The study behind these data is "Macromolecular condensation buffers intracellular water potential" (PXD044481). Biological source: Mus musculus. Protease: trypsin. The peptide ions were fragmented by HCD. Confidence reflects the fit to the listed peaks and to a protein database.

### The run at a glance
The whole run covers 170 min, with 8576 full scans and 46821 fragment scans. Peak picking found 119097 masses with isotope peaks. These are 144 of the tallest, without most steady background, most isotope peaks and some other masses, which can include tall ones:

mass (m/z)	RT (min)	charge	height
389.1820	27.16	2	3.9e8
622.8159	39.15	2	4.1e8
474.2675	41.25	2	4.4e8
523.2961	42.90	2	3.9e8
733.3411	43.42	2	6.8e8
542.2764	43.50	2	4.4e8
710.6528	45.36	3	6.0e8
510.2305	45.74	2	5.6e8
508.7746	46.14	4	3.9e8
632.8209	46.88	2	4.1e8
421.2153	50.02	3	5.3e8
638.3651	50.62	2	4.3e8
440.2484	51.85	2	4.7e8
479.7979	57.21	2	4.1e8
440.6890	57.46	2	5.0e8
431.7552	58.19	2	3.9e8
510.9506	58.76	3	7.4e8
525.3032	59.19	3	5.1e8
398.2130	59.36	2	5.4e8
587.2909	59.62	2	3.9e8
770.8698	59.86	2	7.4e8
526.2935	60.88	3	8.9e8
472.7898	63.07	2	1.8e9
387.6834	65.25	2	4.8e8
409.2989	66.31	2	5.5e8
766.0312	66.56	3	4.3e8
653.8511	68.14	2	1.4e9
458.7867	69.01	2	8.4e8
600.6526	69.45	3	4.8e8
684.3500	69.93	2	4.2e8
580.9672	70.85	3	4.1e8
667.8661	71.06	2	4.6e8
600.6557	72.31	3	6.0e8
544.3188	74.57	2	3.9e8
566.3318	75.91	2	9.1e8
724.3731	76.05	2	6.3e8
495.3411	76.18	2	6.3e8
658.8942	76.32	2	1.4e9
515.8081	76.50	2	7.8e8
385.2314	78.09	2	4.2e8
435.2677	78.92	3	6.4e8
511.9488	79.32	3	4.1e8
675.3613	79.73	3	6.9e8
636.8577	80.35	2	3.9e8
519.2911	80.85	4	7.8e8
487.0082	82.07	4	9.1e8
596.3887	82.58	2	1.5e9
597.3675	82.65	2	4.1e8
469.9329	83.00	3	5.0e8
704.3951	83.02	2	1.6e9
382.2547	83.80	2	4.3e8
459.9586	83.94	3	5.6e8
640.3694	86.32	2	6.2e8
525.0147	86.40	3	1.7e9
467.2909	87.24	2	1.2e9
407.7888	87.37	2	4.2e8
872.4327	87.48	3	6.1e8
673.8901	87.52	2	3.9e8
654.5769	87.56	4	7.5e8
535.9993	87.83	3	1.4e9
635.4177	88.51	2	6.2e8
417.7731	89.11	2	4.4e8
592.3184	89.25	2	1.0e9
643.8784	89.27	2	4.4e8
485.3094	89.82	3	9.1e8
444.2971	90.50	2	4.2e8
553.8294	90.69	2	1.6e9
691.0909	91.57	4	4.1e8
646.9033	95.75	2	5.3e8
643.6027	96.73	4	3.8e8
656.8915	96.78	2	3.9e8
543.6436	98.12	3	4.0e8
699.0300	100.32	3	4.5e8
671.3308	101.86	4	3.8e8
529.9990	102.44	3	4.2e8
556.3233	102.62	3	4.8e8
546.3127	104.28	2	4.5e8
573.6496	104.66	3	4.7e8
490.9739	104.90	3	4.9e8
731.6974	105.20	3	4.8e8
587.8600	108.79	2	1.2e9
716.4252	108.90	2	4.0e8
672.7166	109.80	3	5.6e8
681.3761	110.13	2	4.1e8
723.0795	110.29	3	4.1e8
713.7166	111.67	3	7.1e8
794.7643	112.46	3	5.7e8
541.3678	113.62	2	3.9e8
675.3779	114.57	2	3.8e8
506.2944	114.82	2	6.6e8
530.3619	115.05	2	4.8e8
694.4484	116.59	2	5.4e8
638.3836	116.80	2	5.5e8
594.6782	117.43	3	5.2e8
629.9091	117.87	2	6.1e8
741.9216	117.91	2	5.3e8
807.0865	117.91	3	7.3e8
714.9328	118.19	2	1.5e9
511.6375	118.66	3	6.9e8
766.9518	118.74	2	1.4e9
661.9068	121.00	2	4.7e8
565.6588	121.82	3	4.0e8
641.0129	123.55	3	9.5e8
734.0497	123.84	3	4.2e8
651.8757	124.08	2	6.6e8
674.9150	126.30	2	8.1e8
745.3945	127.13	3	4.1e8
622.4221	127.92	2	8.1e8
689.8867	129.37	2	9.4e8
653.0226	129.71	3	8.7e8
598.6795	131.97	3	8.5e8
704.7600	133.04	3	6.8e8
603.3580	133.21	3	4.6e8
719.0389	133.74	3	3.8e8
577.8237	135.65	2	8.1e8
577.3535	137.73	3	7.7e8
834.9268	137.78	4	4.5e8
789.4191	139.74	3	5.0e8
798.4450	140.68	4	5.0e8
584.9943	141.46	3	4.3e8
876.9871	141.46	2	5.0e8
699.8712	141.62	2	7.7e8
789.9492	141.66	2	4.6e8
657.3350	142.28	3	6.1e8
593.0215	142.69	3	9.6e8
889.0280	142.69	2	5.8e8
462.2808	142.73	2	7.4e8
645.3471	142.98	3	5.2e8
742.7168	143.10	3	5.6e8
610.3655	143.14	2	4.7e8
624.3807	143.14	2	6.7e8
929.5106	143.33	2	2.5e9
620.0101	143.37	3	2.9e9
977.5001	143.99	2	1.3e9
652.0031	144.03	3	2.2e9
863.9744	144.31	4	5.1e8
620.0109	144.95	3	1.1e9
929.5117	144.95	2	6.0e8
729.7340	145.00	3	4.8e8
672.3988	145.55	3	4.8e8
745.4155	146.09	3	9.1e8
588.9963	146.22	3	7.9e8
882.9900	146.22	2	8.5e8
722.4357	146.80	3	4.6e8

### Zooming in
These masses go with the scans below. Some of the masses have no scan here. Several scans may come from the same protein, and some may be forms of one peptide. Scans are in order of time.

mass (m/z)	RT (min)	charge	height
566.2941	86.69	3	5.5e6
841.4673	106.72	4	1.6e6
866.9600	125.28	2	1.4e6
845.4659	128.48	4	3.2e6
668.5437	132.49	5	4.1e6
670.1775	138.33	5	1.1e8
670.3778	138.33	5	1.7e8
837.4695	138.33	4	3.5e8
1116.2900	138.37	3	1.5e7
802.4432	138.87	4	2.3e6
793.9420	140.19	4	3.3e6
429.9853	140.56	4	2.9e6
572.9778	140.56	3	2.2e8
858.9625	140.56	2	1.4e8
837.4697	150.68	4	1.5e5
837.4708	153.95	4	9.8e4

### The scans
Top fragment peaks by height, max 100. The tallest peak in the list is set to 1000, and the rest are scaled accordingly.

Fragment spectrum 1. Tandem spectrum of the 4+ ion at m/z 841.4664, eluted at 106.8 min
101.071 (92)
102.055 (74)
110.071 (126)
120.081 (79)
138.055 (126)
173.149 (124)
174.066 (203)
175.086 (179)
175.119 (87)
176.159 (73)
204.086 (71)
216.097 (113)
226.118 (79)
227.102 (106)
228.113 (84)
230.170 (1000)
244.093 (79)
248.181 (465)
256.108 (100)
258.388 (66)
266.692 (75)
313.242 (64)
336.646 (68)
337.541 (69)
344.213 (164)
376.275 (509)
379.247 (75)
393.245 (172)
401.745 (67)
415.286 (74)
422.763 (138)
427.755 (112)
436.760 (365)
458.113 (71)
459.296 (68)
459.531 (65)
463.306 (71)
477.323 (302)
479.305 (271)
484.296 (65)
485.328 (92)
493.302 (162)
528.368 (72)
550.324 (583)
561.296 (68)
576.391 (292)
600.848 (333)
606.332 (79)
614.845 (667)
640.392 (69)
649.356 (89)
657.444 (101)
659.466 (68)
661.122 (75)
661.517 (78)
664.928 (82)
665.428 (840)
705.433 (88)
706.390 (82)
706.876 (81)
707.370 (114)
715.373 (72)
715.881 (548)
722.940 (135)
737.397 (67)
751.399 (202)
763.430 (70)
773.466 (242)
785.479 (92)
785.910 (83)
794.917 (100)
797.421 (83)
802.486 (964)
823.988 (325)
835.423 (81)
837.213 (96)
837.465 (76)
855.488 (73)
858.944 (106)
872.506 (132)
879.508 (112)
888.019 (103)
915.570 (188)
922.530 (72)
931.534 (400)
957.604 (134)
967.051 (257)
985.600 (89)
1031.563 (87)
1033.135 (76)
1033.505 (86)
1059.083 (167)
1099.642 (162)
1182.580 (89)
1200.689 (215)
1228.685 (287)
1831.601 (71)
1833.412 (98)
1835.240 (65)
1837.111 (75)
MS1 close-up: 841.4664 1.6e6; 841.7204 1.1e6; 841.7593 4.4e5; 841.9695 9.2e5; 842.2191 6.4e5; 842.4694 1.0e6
Best match: [+229.1629]-RSALQSINEW[+15.9949]ASQTTDGK[+229.1629]LPEVTK[+229.1629], probability 0.90
Protein: Serpin H1 (Serpinh1, P19324)
Interpreted peaks:
intact tag	230.170
y5	802.486
y8^2+	665.428
b9^2+	614.845
b8^2+	550.324
b10^2+	715.881
y1	376.275
y13^2+	931.534
b6^2+	436.760
y11^2+	823.988
y2	477.323
y3	576.391
b9	1228.685
y14^2+	967.051
y10^2+	773.466
a9	1200.689
b11^2+	751.399
y6	915.570
b5^2+	393.245
y15-H2O^2+	1059.083
y4-H2O^2+	344.213
b8	1099.642
b7^2+	493.302
y9^2+	722.940
a7	957.604
b6	872.506
b10-NH3^2+	707.370
internal QS	216.097
y12-NH3^2+	879.508
b6-H2O^2+	427.755
internal PE	227.102
b13^2+	858.944
y12^2+	888.019
b12^2+	794.917
precursor-NH3^4+	837.213
b5	785.479
immonium Q	101.071
b7	985.600
y4	705.433
b12-H2O^2+	785.910
b10-H2O^2+	706.876
b9-NH3^2+	606.332
internal NE	244.093
precursor-NH3^4+ 13C	837.465
internal GK[+229.1629]	415.286
immonium E	102.055
b6-NH3	855.488
internal GK[+229.1629]L	528.368
y13-H2O^2+	922.530
b4-NH3	640.392
y5^2+	401.745
b7-H2O^2+	484.296

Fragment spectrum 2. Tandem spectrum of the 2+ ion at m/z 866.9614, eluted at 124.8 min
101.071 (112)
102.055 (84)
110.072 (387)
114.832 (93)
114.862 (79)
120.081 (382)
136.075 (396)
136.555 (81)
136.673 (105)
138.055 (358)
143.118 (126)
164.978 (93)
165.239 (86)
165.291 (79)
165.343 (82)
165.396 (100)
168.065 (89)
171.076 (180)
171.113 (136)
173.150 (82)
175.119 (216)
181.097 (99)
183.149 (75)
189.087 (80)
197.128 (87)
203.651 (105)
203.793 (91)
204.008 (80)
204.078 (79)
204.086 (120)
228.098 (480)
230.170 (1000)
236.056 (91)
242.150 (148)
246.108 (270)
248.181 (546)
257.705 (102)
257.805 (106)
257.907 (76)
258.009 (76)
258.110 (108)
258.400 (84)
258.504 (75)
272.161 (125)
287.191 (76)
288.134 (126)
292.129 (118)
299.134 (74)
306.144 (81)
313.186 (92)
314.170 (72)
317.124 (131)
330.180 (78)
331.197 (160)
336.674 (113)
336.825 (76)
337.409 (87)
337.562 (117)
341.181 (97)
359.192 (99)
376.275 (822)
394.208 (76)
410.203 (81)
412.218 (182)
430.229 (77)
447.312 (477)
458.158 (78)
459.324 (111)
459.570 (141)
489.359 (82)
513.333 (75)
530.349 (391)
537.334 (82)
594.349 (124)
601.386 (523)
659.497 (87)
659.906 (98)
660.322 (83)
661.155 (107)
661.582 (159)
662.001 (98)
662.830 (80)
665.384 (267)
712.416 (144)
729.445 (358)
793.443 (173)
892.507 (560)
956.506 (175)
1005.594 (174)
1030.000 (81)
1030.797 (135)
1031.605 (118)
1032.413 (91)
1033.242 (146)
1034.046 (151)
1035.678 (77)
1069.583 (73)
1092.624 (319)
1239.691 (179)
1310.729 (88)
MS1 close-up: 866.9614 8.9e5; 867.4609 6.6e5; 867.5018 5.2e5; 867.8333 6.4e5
Best match: STGLAFSLYQAM[+15.9949]AK[+229.1629], probability 0.99
Protein: Serpin H1 (Serpinh1, P19324)
Interpreted peaks:
intact tag	230.170
y1	376.275
y6-CH4SO	892.507
y4-CH4SO	601.386
b3-H2O	228.098
y2	447.312
immonium Y	136.075
y3-CH4SO	530.349
immonium F	120.081
y5-CH4SO	729.445
y8-CH4SO	1092.624
b3	246.108
y4	665.384
b5-H2O	412.218
b2-H2O	171.076
y9-CH4SO	1239.691
y6	956.506
y7-CH4SO	1005.594
y5	793.443
a4	331.197
internal GLA	242.150
internal AFS-H2O	288.134
internal TGL	272.161
y3	594.349
immonium Q	101.071
b4	359.192
b4-H2O	341.181
y10-CH4SO	1310.729
internal AFS	306.144
b2	189.087
b5	430.229
y7	1069.583

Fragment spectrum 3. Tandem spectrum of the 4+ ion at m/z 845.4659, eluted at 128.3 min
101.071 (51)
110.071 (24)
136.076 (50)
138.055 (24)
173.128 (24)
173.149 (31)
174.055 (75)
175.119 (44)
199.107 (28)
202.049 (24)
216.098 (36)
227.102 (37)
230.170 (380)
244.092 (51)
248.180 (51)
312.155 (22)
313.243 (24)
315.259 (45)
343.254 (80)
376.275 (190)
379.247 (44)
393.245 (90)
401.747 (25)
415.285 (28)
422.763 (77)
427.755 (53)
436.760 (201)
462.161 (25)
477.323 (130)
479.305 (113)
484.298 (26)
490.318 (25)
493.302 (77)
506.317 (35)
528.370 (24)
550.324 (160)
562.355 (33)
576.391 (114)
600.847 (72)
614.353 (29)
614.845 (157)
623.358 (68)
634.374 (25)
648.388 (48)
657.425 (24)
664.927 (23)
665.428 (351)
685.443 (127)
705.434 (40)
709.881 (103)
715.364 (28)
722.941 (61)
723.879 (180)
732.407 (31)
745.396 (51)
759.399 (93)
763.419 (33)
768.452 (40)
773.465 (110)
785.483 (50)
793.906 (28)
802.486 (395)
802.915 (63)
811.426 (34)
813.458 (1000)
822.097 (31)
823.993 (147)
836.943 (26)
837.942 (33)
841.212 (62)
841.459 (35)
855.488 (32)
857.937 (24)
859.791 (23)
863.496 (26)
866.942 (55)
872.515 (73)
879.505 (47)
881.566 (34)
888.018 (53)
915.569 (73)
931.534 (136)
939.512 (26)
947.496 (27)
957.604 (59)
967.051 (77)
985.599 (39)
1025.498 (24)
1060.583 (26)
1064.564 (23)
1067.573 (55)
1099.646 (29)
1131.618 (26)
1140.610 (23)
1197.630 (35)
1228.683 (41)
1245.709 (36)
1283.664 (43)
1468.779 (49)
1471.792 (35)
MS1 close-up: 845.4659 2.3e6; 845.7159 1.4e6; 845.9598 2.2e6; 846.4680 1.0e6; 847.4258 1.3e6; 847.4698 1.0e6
Against scan 1, this peptide measures about 16.00 Da heavier. The peaks in common include that scan's y6, y8^2+, y9^2+, y10^2+, y11^2+, y12^2+, y13^2+ and y14^2+. Moved by the same mass, divided by the ion's charge: that scan's b10^2+ to 723.879, b11^2+ to 759.399, b12^2+ to 802.915, b13^2+ to 866.942.
Best match: [+229.1629]-RSALQSINEW[+31.9898]ASQTTDGK[+229.1629]LPEVTK[+229.1629], probability 0.90
Protein: Serpin H1 (Serpinh1, P19324)
Interpreted peaks:
y5	802.486
intact tag	230.170
y8^2+	665.428
b6^2+	436.760
y1	376.275
b10^2+	723.879
b8^2+	550.324
b9^2+	614.845
y11^2+	823.993
y13^2+	931.534
y2	477.323
y3	576.391
y10^2+	773.465
b11^2+	759.399
b5^2+	393.245
y14^2+	967.051
b7^2+	493.302
y6	915.569
b6	872.515
b12^2+	802.915
precursor-NH3^4+	841.212
y9^2+	722.941
a7	957.604
b13^2+	866.942
y15-NH3^2+	1067.573
b6-H2O^2+	427.755
y12^2+	888.018
internal NE	244.092
immonium Q	101.071
b5	785.483
y12-NH3^2+	879.505
b9	1228.683
b5-NH3	768.452
y4	705.434
b7	985.599
internal PE	227.102
internal QS	216.098
precursor-NH3^4+ 13C	841.459
y17^2+	1197.630
b6-NH3	855.488
b18^3+	822.097
b8	1099.646
b12-H2O^2+	793.906
b10-NH3^2+	715.364
internal GK[+229.1629]	415.285
internal PE-CO	199.107
b7-H2O^2+	484.298
y5^2+	401.747
internal NEW[+31.9898]	462.161
b13-H2O^2+	857.937
b16^2+	1025.498
b4	657.425
internal GK[+229.1629]L	528.370
y16^2+	1140.610
b19^3+	859.791

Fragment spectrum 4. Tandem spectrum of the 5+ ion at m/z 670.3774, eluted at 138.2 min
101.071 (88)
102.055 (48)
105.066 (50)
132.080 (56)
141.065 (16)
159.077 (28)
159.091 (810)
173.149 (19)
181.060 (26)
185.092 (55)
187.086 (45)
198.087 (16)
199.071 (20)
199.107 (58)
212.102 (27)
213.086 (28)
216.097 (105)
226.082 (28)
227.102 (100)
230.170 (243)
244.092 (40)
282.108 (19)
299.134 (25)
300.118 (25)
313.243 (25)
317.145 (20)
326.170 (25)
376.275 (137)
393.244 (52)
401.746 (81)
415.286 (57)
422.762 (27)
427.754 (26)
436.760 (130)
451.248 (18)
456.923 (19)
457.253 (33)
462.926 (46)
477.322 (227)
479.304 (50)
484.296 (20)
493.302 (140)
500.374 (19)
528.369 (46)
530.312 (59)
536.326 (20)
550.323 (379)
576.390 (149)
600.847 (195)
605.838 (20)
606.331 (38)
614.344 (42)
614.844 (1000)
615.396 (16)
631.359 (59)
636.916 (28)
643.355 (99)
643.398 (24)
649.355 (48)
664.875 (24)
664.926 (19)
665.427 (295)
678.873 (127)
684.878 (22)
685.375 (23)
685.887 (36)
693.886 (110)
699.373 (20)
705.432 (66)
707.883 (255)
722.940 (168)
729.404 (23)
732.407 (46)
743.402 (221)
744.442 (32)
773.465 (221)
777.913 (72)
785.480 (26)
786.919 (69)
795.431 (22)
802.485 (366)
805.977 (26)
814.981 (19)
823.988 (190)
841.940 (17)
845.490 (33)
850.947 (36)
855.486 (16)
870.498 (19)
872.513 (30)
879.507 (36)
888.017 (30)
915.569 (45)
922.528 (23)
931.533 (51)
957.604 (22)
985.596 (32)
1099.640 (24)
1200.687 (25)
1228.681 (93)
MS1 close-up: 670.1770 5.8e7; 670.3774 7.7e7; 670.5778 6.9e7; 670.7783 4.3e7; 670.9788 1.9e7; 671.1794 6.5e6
Best match: [+229.1629]-RSALQSINEWASQTTDGK[+229.1629]LPEVTK[+229.1629] picked at isotope +1, probability 0.99
Protein: Serpin H1 (Serpinh1, P19324)
Interpreted peaks:
b9^2+	614.844
immonium W	159.091
b8^2+	550.323
y5	802.485
y8^2+	665.427
b10^2+	707.883
intact tag	230.170
y2	477.322
y10^2+	773.465
b11^2+	743.402
y11^2+	823.988
y9^2+	722.940
y3	576.390
b7^2+	493.302
y1	376.275
b6^2+	436.760
internal QS	216.097
internal PE	227.102
b9	1228.681
immonium Q	101.071
y5^2+	401.746
b12-H2O^2+	777.913
b12^2+	786.919
y4	705.432
internal TDGK[+229.1629]	631.359
internal DGK[+229.1629]	530.312
internal PE-CO	199.107
internal GK[+229.1629]	415.286
b5^2+	393.244
y13^2+	931.533
immonium E	102.055
internal GK[+229.1629]L	528.369
y6	915.569
internal NE	244.092
b9-NH3^2+	606.331
b13^2+	850.947
y12-NH3^2+	879.507
b7	985.596
b6	872.513
y12^2+	888.017
internal SA	159.077
internal NE-H2O	226.082
y7^2+	636.916
b6-H2O^2+	427.754
b5	785.480
a9	1200.687
internal SQT-H2O	299.134
internal PEV	326.170
internal DGK[+229.1629]L	643.398
b8	1099.640
y13-H2O^2+	922.528
a7	957.604
internal SQT	317.145
b10-NH3^2+	699.373
b9-H2O^2+	605.838
b7-H2O^2+	484.296
y11-H2O^2+	814.981
b13-H2O^2+	841.940
internal QS-H2O	198.087
b6-NH3	855.486
internal SA-H2O	141.065

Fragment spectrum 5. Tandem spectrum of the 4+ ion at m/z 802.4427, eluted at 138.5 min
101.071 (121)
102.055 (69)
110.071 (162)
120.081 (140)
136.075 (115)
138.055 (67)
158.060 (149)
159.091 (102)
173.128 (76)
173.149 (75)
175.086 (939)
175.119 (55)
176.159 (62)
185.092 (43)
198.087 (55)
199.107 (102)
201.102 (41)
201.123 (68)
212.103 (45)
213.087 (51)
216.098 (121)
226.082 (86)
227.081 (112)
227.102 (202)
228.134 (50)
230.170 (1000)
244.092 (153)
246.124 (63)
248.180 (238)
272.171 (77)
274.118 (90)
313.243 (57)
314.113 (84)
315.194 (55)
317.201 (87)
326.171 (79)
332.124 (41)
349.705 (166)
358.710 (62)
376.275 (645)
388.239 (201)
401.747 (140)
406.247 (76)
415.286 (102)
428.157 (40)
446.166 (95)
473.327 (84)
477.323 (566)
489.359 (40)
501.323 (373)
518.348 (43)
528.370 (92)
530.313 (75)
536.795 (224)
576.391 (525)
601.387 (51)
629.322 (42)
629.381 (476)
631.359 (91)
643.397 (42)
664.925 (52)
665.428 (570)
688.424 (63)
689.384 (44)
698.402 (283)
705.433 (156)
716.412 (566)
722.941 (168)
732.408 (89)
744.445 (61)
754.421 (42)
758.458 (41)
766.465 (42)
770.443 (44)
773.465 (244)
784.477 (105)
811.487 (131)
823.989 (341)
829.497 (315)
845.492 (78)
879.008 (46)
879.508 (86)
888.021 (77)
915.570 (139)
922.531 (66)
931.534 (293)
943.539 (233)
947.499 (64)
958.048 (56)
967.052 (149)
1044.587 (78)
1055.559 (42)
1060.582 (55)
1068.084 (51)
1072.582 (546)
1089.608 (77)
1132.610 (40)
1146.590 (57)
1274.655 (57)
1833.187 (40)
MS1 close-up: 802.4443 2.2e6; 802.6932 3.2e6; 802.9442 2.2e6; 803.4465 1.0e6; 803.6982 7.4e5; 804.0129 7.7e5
Relative to scan 1, the neutral mass is about 156.09 Da lighter. The peaks in common include that scan's y6, y8^2+, y9^2+, y10^2+, y11^2+, y12^2+, y13^2+ and y14^2+. Shifted by that mass: that scan's b5 to 629.381 (b4 here), b6 to 716.412 (b5 here), b7 to 829.497 (b6 here), b8 to 943.539 (b7 here), b9 to 1072.582 (b8 here).
Best match: [+229.1629]-SALQSINEW[+15.9949]ASQTTDGK[+229.1629]LPEVTK[+229.1629], probability 0.90
Protein: Serpin H1 (Serpinh1, P19324)
Interpreted peaks:
intact tag	230.170
y1	376.275
y8^2+	665.428
y2	477.323
b5	716.412
b8	1072.582
y3	576.391
b4	629.381
b3	501.323
y11^2+	823.989
b6	829.497
y13^2+	931.534
b5-H2O	698.402
y10^2+	773.465
b7	943.539
internal PE	227.102
b2	388.239
y9^2+	722.941
y4	705.433
internal NE	244.092
y14^2+	967.052
y5^2+	401.747
y6	915.570
b6-H2O	811.487
immonium Q	101.071
internal QS	216.098
y5-H2O	784.477
immonium W	159.091
internal PE-CO	199.107
internal GK[+229.1629]	415.286
internal NEW[+15.9949]	446.166
internal GK[+229.1629]L	528.370
internal TDGK[+229.1629]	631.359
internal W[+15.9949]A	274.118
b1	317.201
internal NE-H2O	226.082
y12-NH3^2+	879.508
a3	473.327
internal EW[+15.9949]-H2O	314.113
internal PEV	326.171
a8	1044.587
y12^2+	888.021
internal SI-CO	173.128
internal DGK[+229.1629]	530.313
immonium E	102.055
internal SI	201.123
y13-H2O^2+	922.531
internal W[+15.9949]A-CO	246.124
b17^2+	1146.590
b9	1274.655
y14-H2O^2+	958.048
internal QS-H2O	198.087
a4	601.387
y15^2+	1068.084
internal IN	228.134
y12-H2O^2+	879.008
b8-NH3	1055.559
internal DGK[+229.1629]L	643.397
internal EW[+15.9949]	332.124
y16^2+	1132.610
internal NEW[+15.9949]-H2O	428.157

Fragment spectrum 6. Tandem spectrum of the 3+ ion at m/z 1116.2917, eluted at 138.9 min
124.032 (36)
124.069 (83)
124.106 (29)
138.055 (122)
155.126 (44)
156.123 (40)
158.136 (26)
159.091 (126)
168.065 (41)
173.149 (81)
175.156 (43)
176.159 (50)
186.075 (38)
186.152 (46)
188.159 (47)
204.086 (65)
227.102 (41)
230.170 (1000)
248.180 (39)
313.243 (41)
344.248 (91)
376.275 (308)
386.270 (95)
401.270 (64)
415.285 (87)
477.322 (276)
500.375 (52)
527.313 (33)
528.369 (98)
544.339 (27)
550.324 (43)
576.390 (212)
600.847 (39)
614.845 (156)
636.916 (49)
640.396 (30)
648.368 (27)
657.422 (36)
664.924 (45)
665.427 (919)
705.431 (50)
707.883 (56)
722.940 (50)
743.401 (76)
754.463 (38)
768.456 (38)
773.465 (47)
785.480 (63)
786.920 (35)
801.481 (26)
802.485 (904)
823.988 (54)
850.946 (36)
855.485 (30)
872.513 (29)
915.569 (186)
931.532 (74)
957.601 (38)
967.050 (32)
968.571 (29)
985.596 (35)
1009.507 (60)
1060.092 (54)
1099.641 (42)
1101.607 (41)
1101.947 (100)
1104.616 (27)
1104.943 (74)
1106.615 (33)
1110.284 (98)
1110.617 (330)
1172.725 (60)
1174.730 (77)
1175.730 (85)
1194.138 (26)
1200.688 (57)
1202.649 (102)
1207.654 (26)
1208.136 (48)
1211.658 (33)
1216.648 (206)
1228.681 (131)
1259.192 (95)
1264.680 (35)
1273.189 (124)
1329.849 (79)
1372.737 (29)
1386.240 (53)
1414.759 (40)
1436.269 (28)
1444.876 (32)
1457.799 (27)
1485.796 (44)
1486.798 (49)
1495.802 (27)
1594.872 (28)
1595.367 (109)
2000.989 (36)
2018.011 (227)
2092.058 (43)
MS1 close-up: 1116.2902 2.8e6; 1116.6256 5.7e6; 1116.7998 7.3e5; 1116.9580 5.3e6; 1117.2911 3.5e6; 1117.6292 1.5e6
Relative to scan 1, the neutral mass is about 15.98 Da lighter. Recurring here: scan 1's y5, y6, y8^2+, y9^2+, y10^2+, y11^2+, y13^2+ and y14^2+. Moved by the same mass, divided by the ion's charge: scan 1's b10^2+ to 707.883, b11^2+ to 743.401, b12^2+ to 786.920, b13^2+ to 850.946.
Best match: [+229.1629]-RSALQSINEWASQTTDGK[+229.1629]LPEVTK[+229.1629], probability 0.99
Protein: Serpin H1 (Serpinh1, P19324)
Interpreted peaks:
intact tag	230.170
y8^2+	665.427
y5	802.485
precursor-NH3^3+	1110.617
y1	376.275
y2	477.322
b16	2018.011
y3	576.390
b18^2+	1216.648
y6	915.569
b9^2+	614.845
b9	1228.681
immonium W	159.091
b19^2+	1273.189
precursor-H2O^3+	1110.284
internal GK[+229.1629]L	528.369
b1	386.270
internal GK[+229.1629]	415.285
y8	1329.849
b11^2+	743.401
y13^2+	931.532
b5	785.480
b16^2+	1009.507
a9	1200.688
b10^2+	707.883
y15^2+	1060.092
y11^2+	823.988
b21^2+	1386.240
y4	705.431
y9^2+	722.940
y7^2+	636.916
b11 13C	1486.798
b18-NH3^2+	1208.136
y10^2+	773.465
b11	1485.796
b8^2+	550.324
b8	1099.641
internal PE	227.102
b10	1414.759
b5-NH3	768.456
a7	957.601
b13^2+	850.946
b4	657.422
b16-NH3	2000.989
b7	985.596
b19-NH3^2+	1264.680
b12^2+	786.920
b3-NH3	527.313
b9-NH3	1211.658
y14^2+	967.050
y9	1444.876
b4-NH3	640.396
b6-NH3	855.485
b7-NH3	968.571
b6	872.513
b3	544.339
a11	1457.799

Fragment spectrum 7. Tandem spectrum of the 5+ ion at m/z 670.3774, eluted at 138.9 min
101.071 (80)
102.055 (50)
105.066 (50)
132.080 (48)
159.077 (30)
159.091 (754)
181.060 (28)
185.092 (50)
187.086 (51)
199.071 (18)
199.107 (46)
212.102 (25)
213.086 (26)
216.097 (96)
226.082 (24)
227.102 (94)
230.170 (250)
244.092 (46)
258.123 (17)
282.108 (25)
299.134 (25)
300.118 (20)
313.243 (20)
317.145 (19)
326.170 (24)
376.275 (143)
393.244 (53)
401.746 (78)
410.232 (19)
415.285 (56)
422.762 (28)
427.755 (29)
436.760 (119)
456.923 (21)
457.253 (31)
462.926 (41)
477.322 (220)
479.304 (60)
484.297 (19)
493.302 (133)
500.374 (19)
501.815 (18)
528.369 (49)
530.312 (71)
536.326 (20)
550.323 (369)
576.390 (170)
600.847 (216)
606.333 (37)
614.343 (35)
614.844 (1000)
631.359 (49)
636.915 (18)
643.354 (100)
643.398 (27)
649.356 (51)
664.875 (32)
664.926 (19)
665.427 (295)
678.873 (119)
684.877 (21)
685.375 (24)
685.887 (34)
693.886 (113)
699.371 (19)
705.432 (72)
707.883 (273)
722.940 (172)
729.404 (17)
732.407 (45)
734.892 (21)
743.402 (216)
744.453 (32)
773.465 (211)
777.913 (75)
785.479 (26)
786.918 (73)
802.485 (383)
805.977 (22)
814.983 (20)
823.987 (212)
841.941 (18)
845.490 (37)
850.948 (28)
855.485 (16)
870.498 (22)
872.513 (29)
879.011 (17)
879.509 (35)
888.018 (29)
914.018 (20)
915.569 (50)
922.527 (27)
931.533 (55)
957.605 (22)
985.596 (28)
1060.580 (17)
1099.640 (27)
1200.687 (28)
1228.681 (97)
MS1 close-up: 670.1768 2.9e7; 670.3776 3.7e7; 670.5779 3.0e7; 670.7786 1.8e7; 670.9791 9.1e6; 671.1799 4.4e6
Best match: [+229.1629]-RSALQSINEWASQTTDGK[+229.1629]LPEVTK[+229.1629] picked at isotope +1, probability 0.99
Protein: Serpin H1 (Serpinh1, P19324)
Interpreted peaks:
b9^2+	614.844
immonium W	159.091
y5	802.485
b8^2+	550.323
y8^2+	665.427
b10^2+	707.883
intact tag	230.170
y2	477.322
b11^2+	743.402
y11^2+	823.987
y10^2+	773.465
y9^2+	722.940
y3	576.390
y1	376.275
b7^2+	493.302
b6^2+	436.760
b9	1228.681
internal QS	216.097
internal PE	227.102
immonium Q	101.071
y5^2+	401.746
b12-H2O^2+	777.913
b12^2+	786.918
y4	705.432
internal DGK[+229.1629]	530.312
internal GK[+229.1629]	415.285
y13^2+	931.533
b5^2+	393.244
immonium E	102.055
y6	915.569
internal TDGK[+229.1629]	631.359
internal GK[+229.1629]L	528.369
internal PE-CO	199.107
internal NE	244.092
b9-NH3^2+	606.333
y12-NH3^2+	879.509
internal SA	159.077
b6	872.513
y12^2+	888.018
b6-H2O^2+	427.755
a9	1200.687
b13^2+	850.948
b7	985.596
y13-H2O^2+	922.527
internal DGK[+229.1629]L	643.398
b8	1099.640
b5	785.479
internal SQT-H2O	299.134
internal NE-H2O	226.082
internal PEV	326.170
a7	957.605
b11-NH3^2+	734.892
y11-H2O^2+	814.983
b7-H2O^2+	484.297
internal SQT	317.145
b10-NH3^2+	699.371
y7^2+	636.915
b13-H2O^2+	841.941
internal WA	258.123
y12-H2O^2+	879.011
b6-NH3	855.485

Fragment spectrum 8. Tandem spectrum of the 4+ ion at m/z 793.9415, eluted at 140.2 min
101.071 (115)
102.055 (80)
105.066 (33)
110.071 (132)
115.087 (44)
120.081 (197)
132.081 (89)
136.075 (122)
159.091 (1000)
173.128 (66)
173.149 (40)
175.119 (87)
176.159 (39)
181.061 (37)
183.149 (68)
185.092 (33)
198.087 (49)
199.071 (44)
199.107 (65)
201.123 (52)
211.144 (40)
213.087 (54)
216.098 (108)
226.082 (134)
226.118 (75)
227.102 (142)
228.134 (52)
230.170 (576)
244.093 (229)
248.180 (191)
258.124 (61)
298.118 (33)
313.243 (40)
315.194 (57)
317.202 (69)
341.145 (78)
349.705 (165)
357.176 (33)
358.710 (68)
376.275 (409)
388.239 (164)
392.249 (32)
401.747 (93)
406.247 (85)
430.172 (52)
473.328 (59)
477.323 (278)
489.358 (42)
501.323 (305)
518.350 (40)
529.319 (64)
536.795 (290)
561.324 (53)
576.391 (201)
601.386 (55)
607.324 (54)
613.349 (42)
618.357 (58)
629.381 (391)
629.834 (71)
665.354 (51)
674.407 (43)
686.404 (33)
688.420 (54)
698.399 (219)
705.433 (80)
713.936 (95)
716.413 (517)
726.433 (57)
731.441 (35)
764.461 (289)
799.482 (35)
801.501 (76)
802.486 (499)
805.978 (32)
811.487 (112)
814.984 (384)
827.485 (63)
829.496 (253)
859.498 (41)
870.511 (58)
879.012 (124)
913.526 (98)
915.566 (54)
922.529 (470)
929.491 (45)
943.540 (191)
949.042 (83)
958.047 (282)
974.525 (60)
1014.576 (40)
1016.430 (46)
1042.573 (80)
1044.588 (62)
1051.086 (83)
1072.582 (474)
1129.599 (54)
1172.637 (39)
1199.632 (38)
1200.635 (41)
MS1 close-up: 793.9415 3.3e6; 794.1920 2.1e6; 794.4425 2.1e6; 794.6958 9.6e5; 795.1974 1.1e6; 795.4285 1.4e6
Against scan 5, this peptide measures about 34.00 Da lighter. Recurring here: that scan's b7, b8, y1, y2, y3, y4, y5^2+ and y6. Moved by the same mass, divided by the ion's charge: that scan's b17^2+ to 1129.599, y15^2+ to 1051.086.
Best match: [+229.1629]-SALQSINEWASQTTD[-18.0106]GK[+229.1629]LPEVTK[+229.1629], probability 0.85
Protein: Serpin H1 (Serpinh1, P19324)
Interpreted peaks:
immonium W	159.091
intact tag	230.170
b5	716.413
y5	802.486
b8	1072.582
y13^2+	922.529
y1	376.275
b4	629.381
y11^2+	814.984
b3	501.323
y10^2+	764.461
y14^2+	958.047
y2	477.323
b6	829.496
internal NE	244.093
b5-H2O	698.399
y3	576.391
b7	943.540
b2	388.239
internal PE	227.102
internal NE-H2O	226.082
y12^2+	879.012
immonium Q	101.071
b6-H2O	811.487
internal QS	216.098
y13-H2O^2+	913.526
y9^2+	713.936
y5^2+	401.747
y14-H2O^2+	949.042
y15^2+	1051.086
immonium E	102.055
y15-NH3^2+	1042.573
y4	705.433
a6	801.501
b1	317.202
internal LP-CO	183.149
internal SI-CO	173.128
internal PE-CO	199.107
a8	1044.588
internal WA	258.124
a3	473.328
a4	601.386
b17^2+	1129.599
a5	688.420
y6	915.566
internal NEW	430.172
internal IN	228.134
internal SI	201.123
internal QS-H2O	198.087
internal TD[-18.0106]	199.071
internal TD[-18.0106]GK[+229.1629]	613.349
internal LP	211.144
y17^2+	1172.637
internal TD[-18.0106]-H2O	181.061
internal INE	357.176
y11-H2O^2+	805.978

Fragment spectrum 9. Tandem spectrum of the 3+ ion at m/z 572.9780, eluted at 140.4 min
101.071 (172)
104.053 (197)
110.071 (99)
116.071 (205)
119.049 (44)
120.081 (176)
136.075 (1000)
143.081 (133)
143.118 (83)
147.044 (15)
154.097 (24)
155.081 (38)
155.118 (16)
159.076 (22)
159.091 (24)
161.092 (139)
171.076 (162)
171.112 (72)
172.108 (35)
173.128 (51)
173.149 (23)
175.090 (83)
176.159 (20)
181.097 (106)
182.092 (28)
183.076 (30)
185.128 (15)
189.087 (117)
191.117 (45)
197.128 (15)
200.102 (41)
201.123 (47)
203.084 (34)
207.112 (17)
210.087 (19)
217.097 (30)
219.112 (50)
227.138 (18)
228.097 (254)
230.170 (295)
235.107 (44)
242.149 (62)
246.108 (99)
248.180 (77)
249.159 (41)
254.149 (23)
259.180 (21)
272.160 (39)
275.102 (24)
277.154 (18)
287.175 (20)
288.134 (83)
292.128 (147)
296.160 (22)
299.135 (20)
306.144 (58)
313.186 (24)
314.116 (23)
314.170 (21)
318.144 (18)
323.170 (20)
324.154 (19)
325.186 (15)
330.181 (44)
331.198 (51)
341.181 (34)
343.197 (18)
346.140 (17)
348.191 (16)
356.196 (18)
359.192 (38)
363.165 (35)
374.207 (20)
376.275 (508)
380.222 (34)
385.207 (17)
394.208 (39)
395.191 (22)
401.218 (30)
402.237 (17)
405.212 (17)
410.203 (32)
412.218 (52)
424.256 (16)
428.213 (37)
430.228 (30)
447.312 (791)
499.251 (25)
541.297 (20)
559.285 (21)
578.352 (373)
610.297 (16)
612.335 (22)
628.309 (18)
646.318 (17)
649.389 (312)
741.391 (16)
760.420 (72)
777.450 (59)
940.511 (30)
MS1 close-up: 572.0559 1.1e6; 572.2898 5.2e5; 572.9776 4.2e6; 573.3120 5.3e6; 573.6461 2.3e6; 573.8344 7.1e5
Against scan 2, this peptide measures about 16.00 Da lighter. Recurring here: scan 2's b2, b3, b4, b5, y1 and y2. Shifted by that mass: scan 2's y3 to 578.352, y4 to 649.389, y5 to 777.450, y6 to 940.511.
Best match: STGLAFSLYQAMAK[+229.1629], probability 0.99
Protein: Serpin H1 (Serpinh1, P19324)
Interpreted peaks:
immonium Y	136.075
y2	447.312
y1	376.275
y3	578.352
y4	649.389
intact tag	230.170
b3-H2O	228.097
immonium M	104.053
immonium F	120.081
immonium Q	101.071
b2-H2O	171.076
internal YQ	292.128
a2	161.092
b2	189.087
b3	246.108
internal GL-CO	143.118
internal AFS-H2O	288.134
internal AM-CO	175.090
internal GL	171.112
y5-NH3	760.420
internal GLA	242.149
y5	777.450
internal AFS	306.144
b5-H2O	412.218
internal SL-CO	173.128
a4	331.198
internal AF	219.112
internal SL	201.123
internal AF-CO	191.117
internal FSL-H2O	330.181
internal FS	235.107
internal QA	200.102
internal LY-CO	249.159
internal TGL	272.160
b4	359.192
internal YQA	363.165
internal QA-CO	172.108
b4-H2O	341.181
internal AM	203.084
y6	940.511
internal FS-H2O	217.097
b5	430.228
internal TGL-H2O	254.149
internal TG	159.076
b6-H2O	559.285
internal LY	277.154
internal TGLA	343.197
b7-H2O	646.318
internal FS-CO	207.112
a5	402.237
internal LYQ	405.212
internal FSL	348.191
internal LA	185.128

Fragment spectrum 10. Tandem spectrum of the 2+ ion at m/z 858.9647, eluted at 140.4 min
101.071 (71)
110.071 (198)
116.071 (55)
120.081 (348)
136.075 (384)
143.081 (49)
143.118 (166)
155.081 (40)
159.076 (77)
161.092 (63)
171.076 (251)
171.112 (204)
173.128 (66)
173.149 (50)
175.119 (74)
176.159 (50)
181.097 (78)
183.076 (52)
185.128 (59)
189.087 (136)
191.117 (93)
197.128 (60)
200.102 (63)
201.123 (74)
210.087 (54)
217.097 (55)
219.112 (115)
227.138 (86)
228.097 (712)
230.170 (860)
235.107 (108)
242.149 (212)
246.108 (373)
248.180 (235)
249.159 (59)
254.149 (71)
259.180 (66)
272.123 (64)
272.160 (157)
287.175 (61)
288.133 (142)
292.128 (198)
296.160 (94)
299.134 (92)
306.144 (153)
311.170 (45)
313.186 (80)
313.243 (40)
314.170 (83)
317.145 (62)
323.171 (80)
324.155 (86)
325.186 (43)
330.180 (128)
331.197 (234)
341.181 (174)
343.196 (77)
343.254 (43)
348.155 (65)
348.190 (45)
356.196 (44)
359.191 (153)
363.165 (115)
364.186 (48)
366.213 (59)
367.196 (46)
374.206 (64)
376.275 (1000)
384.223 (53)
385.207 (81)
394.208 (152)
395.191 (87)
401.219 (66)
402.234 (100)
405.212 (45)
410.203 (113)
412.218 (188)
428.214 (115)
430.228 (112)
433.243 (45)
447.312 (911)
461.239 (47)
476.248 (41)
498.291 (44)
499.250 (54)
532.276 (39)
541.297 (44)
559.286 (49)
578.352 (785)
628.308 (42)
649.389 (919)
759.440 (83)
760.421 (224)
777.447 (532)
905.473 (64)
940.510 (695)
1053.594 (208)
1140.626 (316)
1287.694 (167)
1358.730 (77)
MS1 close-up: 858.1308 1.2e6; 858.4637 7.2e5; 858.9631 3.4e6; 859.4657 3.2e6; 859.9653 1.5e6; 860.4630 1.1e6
The same neutral mass as scan 9, at another charge and at about the same time. Recurring here: scan 9's b4, b5, y1, y2, y3, y4, y5 and y6.
Best match: STGLAFSLYQAMAK[+229.1629], probability 0.99
Protein: Serpin H1 (Serpinh1, P19324)
Interpreted peaks:
y1	376.275
y4	649.389
y2	447.312
intact tag	230.170
y3	578.352
b3-H2O	228.097
y6	940.510
y5	777.447
immonium Y	136.075
b3	246.108
immonium F	120.081
y8	1140.626
b2-H2O	171.076
a4	331.197
y5-NH3	760.421
internal GLA	242.149
y7	1053.594
internal GL	171.112
internal YQ	292.128
b5-H2O	412.218
b4-H2O	341.181
y9	1287.694
internal GL-CO	143.118
internal TGL	272.160
b4	359.191
internal AFS	306.144
internal AFS-H2O	288.133
b2	189.087
internal FSL-H2O	330.180
internal YQA	363.165
internal AF	219.112
b5	430.228
internal FS	235.107
a5	402.234
internal AF-CO	191.117
internal TGLA	343.196
y10	1358.730
internal TG	159.076
internal SL	201.123
immonium Q	101.071
internal TGL-H2O	254.149
internal SL-CO	173.128
internal QA	200.102
a2	161.092
internal LA	185.128
internal FS-H2O	217.097
b6-H2O	559.286
internal SLY	364.186
internal FSL	348.190
internal LYQ	405.212
internal LYQA	476.248

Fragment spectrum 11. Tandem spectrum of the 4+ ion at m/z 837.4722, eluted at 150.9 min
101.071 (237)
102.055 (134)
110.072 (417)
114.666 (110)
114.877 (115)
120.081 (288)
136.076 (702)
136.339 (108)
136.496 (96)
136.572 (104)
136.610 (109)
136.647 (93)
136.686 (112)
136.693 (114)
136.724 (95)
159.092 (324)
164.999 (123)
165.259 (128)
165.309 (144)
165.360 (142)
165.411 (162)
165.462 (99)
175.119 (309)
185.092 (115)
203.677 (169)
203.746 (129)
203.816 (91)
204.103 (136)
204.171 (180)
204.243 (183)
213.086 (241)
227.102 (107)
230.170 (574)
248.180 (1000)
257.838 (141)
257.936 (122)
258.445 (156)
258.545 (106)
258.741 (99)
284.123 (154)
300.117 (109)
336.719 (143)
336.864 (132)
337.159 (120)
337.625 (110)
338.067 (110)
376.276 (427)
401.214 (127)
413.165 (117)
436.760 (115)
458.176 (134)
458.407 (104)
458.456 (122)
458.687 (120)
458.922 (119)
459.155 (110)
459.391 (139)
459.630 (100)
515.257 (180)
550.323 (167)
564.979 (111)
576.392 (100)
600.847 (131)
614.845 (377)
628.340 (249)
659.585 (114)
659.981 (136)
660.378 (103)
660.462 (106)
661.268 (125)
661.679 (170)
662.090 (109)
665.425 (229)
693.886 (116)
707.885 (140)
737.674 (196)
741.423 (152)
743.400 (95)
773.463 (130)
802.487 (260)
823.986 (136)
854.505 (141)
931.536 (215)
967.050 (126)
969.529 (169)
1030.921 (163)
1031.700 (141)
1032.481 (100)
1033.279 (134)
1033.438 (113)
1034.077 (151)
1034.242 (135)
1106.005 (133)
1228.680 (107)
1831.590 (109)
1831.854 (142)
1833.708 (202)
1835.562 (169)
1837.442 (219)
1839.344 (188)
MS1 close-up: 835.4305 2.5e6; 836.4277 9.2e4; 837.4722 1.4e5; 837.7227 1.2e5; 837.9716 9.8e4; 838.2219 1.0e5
The same neutral mass as scan 6, at another charge, but 12 min later. Shared peaks include scan 6's y1, y3, y5, y8^2+, y10^2+, y11^2+, y13^2+ and y14^2+.
Best match: [+229.1629]-RSALQSINEWASQTTDGK[+229.1629]LPEVTK[+229.1629], probability 0.90
Protein: Serpin H1 (Serpinh1, P19324)
Interpreted peaks:
intact tag	230.170
y1	376.276
b9^2+	614.845
immonium W	159.092
y5	802.487
immonium Q	101.071
y8^2+	665.425
y13^2+	931.536
b8^2+	550.323
b6-H2O	854.505
b10^2+	707.885
y11^2+	823.986
immonium E	102.055
y10^2+	773.463
y14^2+	967.050
b6^2+	436.760
b9	1228.680
y3	576.392
b11^2+	743.400

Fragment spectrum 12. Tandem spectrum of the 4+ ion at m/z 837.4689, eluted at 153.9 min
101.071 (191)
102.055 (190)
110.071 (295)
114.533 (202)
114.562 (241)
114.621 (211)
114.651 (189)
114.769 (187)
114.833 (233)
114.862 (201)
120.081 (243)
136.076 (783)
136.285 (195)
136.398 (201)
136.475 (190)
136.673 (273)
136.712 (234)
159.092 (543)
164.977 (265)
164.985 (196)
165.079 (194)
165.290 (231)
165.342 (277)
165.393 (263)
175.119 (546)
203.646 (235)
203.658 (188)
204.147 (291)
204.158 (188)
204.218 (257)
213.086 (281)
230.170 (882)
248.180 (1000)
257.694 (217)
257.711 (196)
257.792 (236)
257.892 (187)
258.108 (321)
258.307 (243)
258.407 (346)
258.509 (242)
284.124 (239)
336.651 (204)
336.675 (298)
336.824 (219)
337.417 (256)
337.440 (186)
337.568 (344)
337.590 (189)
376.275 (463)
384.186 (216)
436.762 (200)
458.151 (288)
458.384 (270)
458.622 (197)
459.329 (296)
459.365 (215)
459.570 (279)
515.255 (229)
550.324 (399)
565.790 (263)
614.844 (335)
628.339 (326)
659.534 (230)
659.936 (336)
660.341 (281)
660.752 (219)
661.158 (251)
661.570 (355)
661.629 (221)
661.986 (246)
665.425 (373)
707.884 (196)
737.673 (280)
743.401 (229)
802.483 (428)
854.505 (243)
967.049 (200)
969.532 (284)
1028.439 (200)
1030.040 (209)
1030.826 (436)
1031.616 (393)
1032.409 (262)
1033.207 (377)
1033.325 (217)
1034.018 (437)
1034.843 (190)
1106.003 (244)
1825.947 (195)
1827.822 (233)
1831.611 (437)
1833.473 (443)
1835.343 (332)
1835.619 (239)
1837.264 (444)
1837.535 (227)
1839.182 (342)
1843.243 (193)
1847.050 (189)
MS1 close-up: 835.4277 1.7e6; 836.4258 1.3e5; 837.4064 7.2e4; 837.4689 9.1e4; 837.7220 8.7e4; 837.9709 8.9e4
The same neutral mass as scan 6, in a different charge state, but 15 min later. Shared peaks include that scan's b8^2+, b9^2+, b10^2+, b11^2+, y1, y5, y8^2+ and y14^2+.
Best match: [+229.1629]-RSALQSINEWASQTTDGK[+229.1629]LPEVTK[+229.1629], probability 0.90
Protein: Serpin H1 (Serpinh1, P19324)
Interpreted peaks:
intact tag	230.170
immonium W	159.092
y1	376.275
y5	802.483
b8^2+	550.324
y8^2+	665.425
b9^2+	614.844
b6-H2O	854.505
b11^2+	743.401
b6^2+	436.762
y14^2+	967.049
b10^2+	707.884
immonium Q	101.071
immonium E	102.055

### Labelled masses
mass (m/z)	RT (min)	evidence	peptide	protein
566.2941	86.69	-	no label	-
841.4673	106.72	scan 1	[+229.1629]-RSALQSINEW[+15.9949]ASQTTDGK[+229.1629]LPEVTK[+229.1629]	Serpinh1
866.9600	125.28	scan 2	STGLAFSLYQAM[+15.9949]AK[+229.1629]	Serpinh1
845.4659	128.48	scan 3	[+229.1629]-RSALQSINEW[+31.9898]ASQTTDGK[+229.1629]LPEVTK[+229.1629]	Serpinh1
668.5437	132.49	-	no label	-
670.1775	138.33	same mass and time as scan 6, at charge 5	[+229.1629]-RSALQSINEWASQTTDGK[+229.1629]LPEVTK[+229.1629]	Serpinh1
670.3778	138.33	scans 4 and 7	[+229.1629]-RSALQSINEWASQTTDGK[+229.1629]LPEVTK[+229.1629] picked at isotope +1	Serpinh1
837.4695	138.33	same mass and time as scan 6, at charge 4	[+229.1629]-RSALQSINEWASQTTDGK[+229.1629]LPEVTK[+229.1629]	Serpinh1
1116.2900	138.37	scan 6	[+229.1629]-RSALQSINEWASQTTDGK[+229.1629]LPEVTK[+229.1629]	Serpinh1
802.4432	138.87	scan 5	[+229.1629]-SALQSINEW[+15.9949]ASQTTDGK[+229.1629]LPEVTK[+229.1629]	Serpinh1
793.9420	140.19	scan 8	[+229.1629]-SALQSINEWASQTTD[-18.0106]GK[+229.1629]LPEVTK[+229.1629]	Serpinh1
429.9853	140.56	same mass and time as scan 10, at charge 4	STGLAFSLYQAMAK[+229.1629]	Serpinh1
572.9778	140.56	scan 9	STGLAFSLYQAMAK[+229.1629]	Serpinh1
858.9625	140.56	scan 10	STGLAFSLYQAMAK[+229.1629]	Serpinh1
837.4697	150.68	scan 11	[+229.1629]-RSALQSINEWASQTTDGK[+229.1629]LPEVTK[+229.1629]	Serpinh1
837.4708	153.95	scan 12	[+229.1629]-RSALQSINEWASQTTDGK[+229.1629]LPEVTK[+229.1629]	Serpinh1

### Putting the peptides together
- Scans 1, 2, 3, 4, 5, 6, 7, 8, 9, 10, 11 and 12: 3 peptides of Serpin H1 (Serpinh1, P19324). These scans cover residues 46-59 and 166-189 of its 417 residues.